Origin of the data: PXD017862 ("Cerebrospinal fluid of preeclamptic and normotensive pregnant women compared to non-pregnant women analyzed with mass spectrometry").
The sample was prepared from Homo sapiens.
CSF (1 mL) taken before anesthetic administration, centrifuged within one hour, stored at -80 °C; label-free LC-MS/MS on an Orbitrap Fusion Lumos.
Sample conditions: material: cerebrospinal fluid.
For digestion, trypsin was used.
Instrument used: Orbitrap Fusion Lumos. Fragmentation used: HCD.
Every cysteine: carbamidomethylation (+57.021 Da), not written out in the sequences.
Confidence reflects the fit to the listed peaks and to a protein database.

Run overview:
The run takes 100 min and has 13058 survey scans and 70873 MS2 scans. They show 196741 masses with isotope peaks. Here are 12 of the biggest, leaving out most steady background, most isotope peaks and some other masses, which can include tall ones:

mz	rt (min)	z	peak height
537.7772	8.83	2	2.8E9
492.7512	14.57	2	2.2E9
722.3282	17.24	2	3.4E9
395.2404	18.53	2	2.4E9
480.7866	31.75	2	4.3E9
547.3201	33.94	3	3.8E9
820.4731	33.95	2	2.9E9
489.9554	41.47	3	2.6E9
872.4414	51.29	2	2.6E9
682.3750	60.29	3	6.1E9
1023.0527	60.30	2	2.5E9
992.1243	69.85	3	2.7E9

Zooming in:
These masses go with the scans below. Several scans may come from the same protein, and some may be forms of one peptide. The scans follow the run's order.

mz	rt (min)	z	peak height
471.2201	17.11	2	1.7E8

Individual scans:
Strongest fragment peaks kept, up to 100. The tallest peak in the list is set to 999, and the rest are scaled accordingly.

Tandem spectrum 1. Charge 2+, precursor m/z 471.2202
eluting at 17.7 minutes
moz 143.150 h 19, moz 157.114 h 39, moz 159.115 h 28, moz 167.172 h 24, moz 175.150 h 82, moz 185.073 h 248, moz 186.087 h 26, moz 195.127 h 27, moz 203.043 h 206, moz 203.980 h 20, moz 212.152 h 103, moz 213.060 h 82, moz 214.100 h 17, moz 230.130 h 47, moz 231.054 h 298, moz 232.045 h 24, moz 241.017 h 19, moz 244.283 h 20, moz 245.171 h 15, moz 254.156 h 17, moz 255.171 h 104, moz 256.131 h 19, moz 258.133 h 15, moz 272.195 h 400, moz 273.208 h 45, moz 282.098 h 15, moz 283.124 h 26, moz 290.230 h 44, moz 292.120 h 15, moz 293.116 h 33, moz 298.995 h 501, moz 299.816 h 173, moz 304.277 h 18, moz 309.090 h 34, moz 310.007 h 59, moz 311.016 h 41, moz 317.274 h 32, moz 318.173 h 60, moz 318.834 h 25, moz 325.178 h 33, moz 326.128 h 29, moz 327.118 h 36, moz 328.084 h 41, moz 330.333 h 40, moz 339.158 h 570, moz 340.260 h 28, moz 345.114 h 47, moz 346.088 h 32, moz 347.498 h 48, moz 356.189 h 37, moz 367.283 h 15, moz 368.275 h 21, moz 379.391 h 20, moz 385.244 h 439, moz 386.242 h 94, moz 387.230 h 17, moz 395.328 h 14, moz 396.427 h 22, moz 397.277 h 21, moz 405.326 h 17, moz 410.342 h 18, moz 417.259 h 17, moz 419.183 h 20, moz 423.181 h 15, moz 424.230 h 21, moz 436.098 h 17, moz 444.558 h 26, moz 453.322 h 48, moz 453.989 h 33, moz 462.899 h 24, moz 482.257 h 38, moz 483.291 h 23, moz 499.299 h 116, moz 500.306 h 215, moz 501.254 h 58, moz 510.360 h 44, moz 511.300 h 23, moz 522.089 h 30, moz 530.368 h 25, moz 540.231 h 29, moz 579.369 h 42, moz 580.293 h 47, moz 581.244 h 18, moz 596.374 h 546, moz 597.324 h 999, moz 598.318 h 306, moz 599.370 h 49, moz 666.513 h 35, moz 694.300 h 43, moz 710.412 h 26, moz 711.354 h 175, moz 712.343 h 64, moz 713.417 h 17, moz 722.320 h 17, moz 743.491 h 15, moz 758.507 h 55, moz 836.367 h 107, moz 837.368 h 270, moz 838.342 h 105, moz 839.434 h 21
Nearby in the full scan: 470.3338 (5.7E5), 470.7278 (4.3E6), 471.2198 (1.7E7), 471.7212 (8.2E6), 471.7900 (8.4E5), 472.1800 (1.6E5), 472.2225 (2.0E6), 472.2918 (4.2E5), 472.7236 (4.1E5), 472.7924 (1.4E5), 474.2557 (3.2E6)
Leading candidate: not identified

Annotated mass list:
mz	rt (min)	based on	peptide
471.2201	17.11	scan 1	no label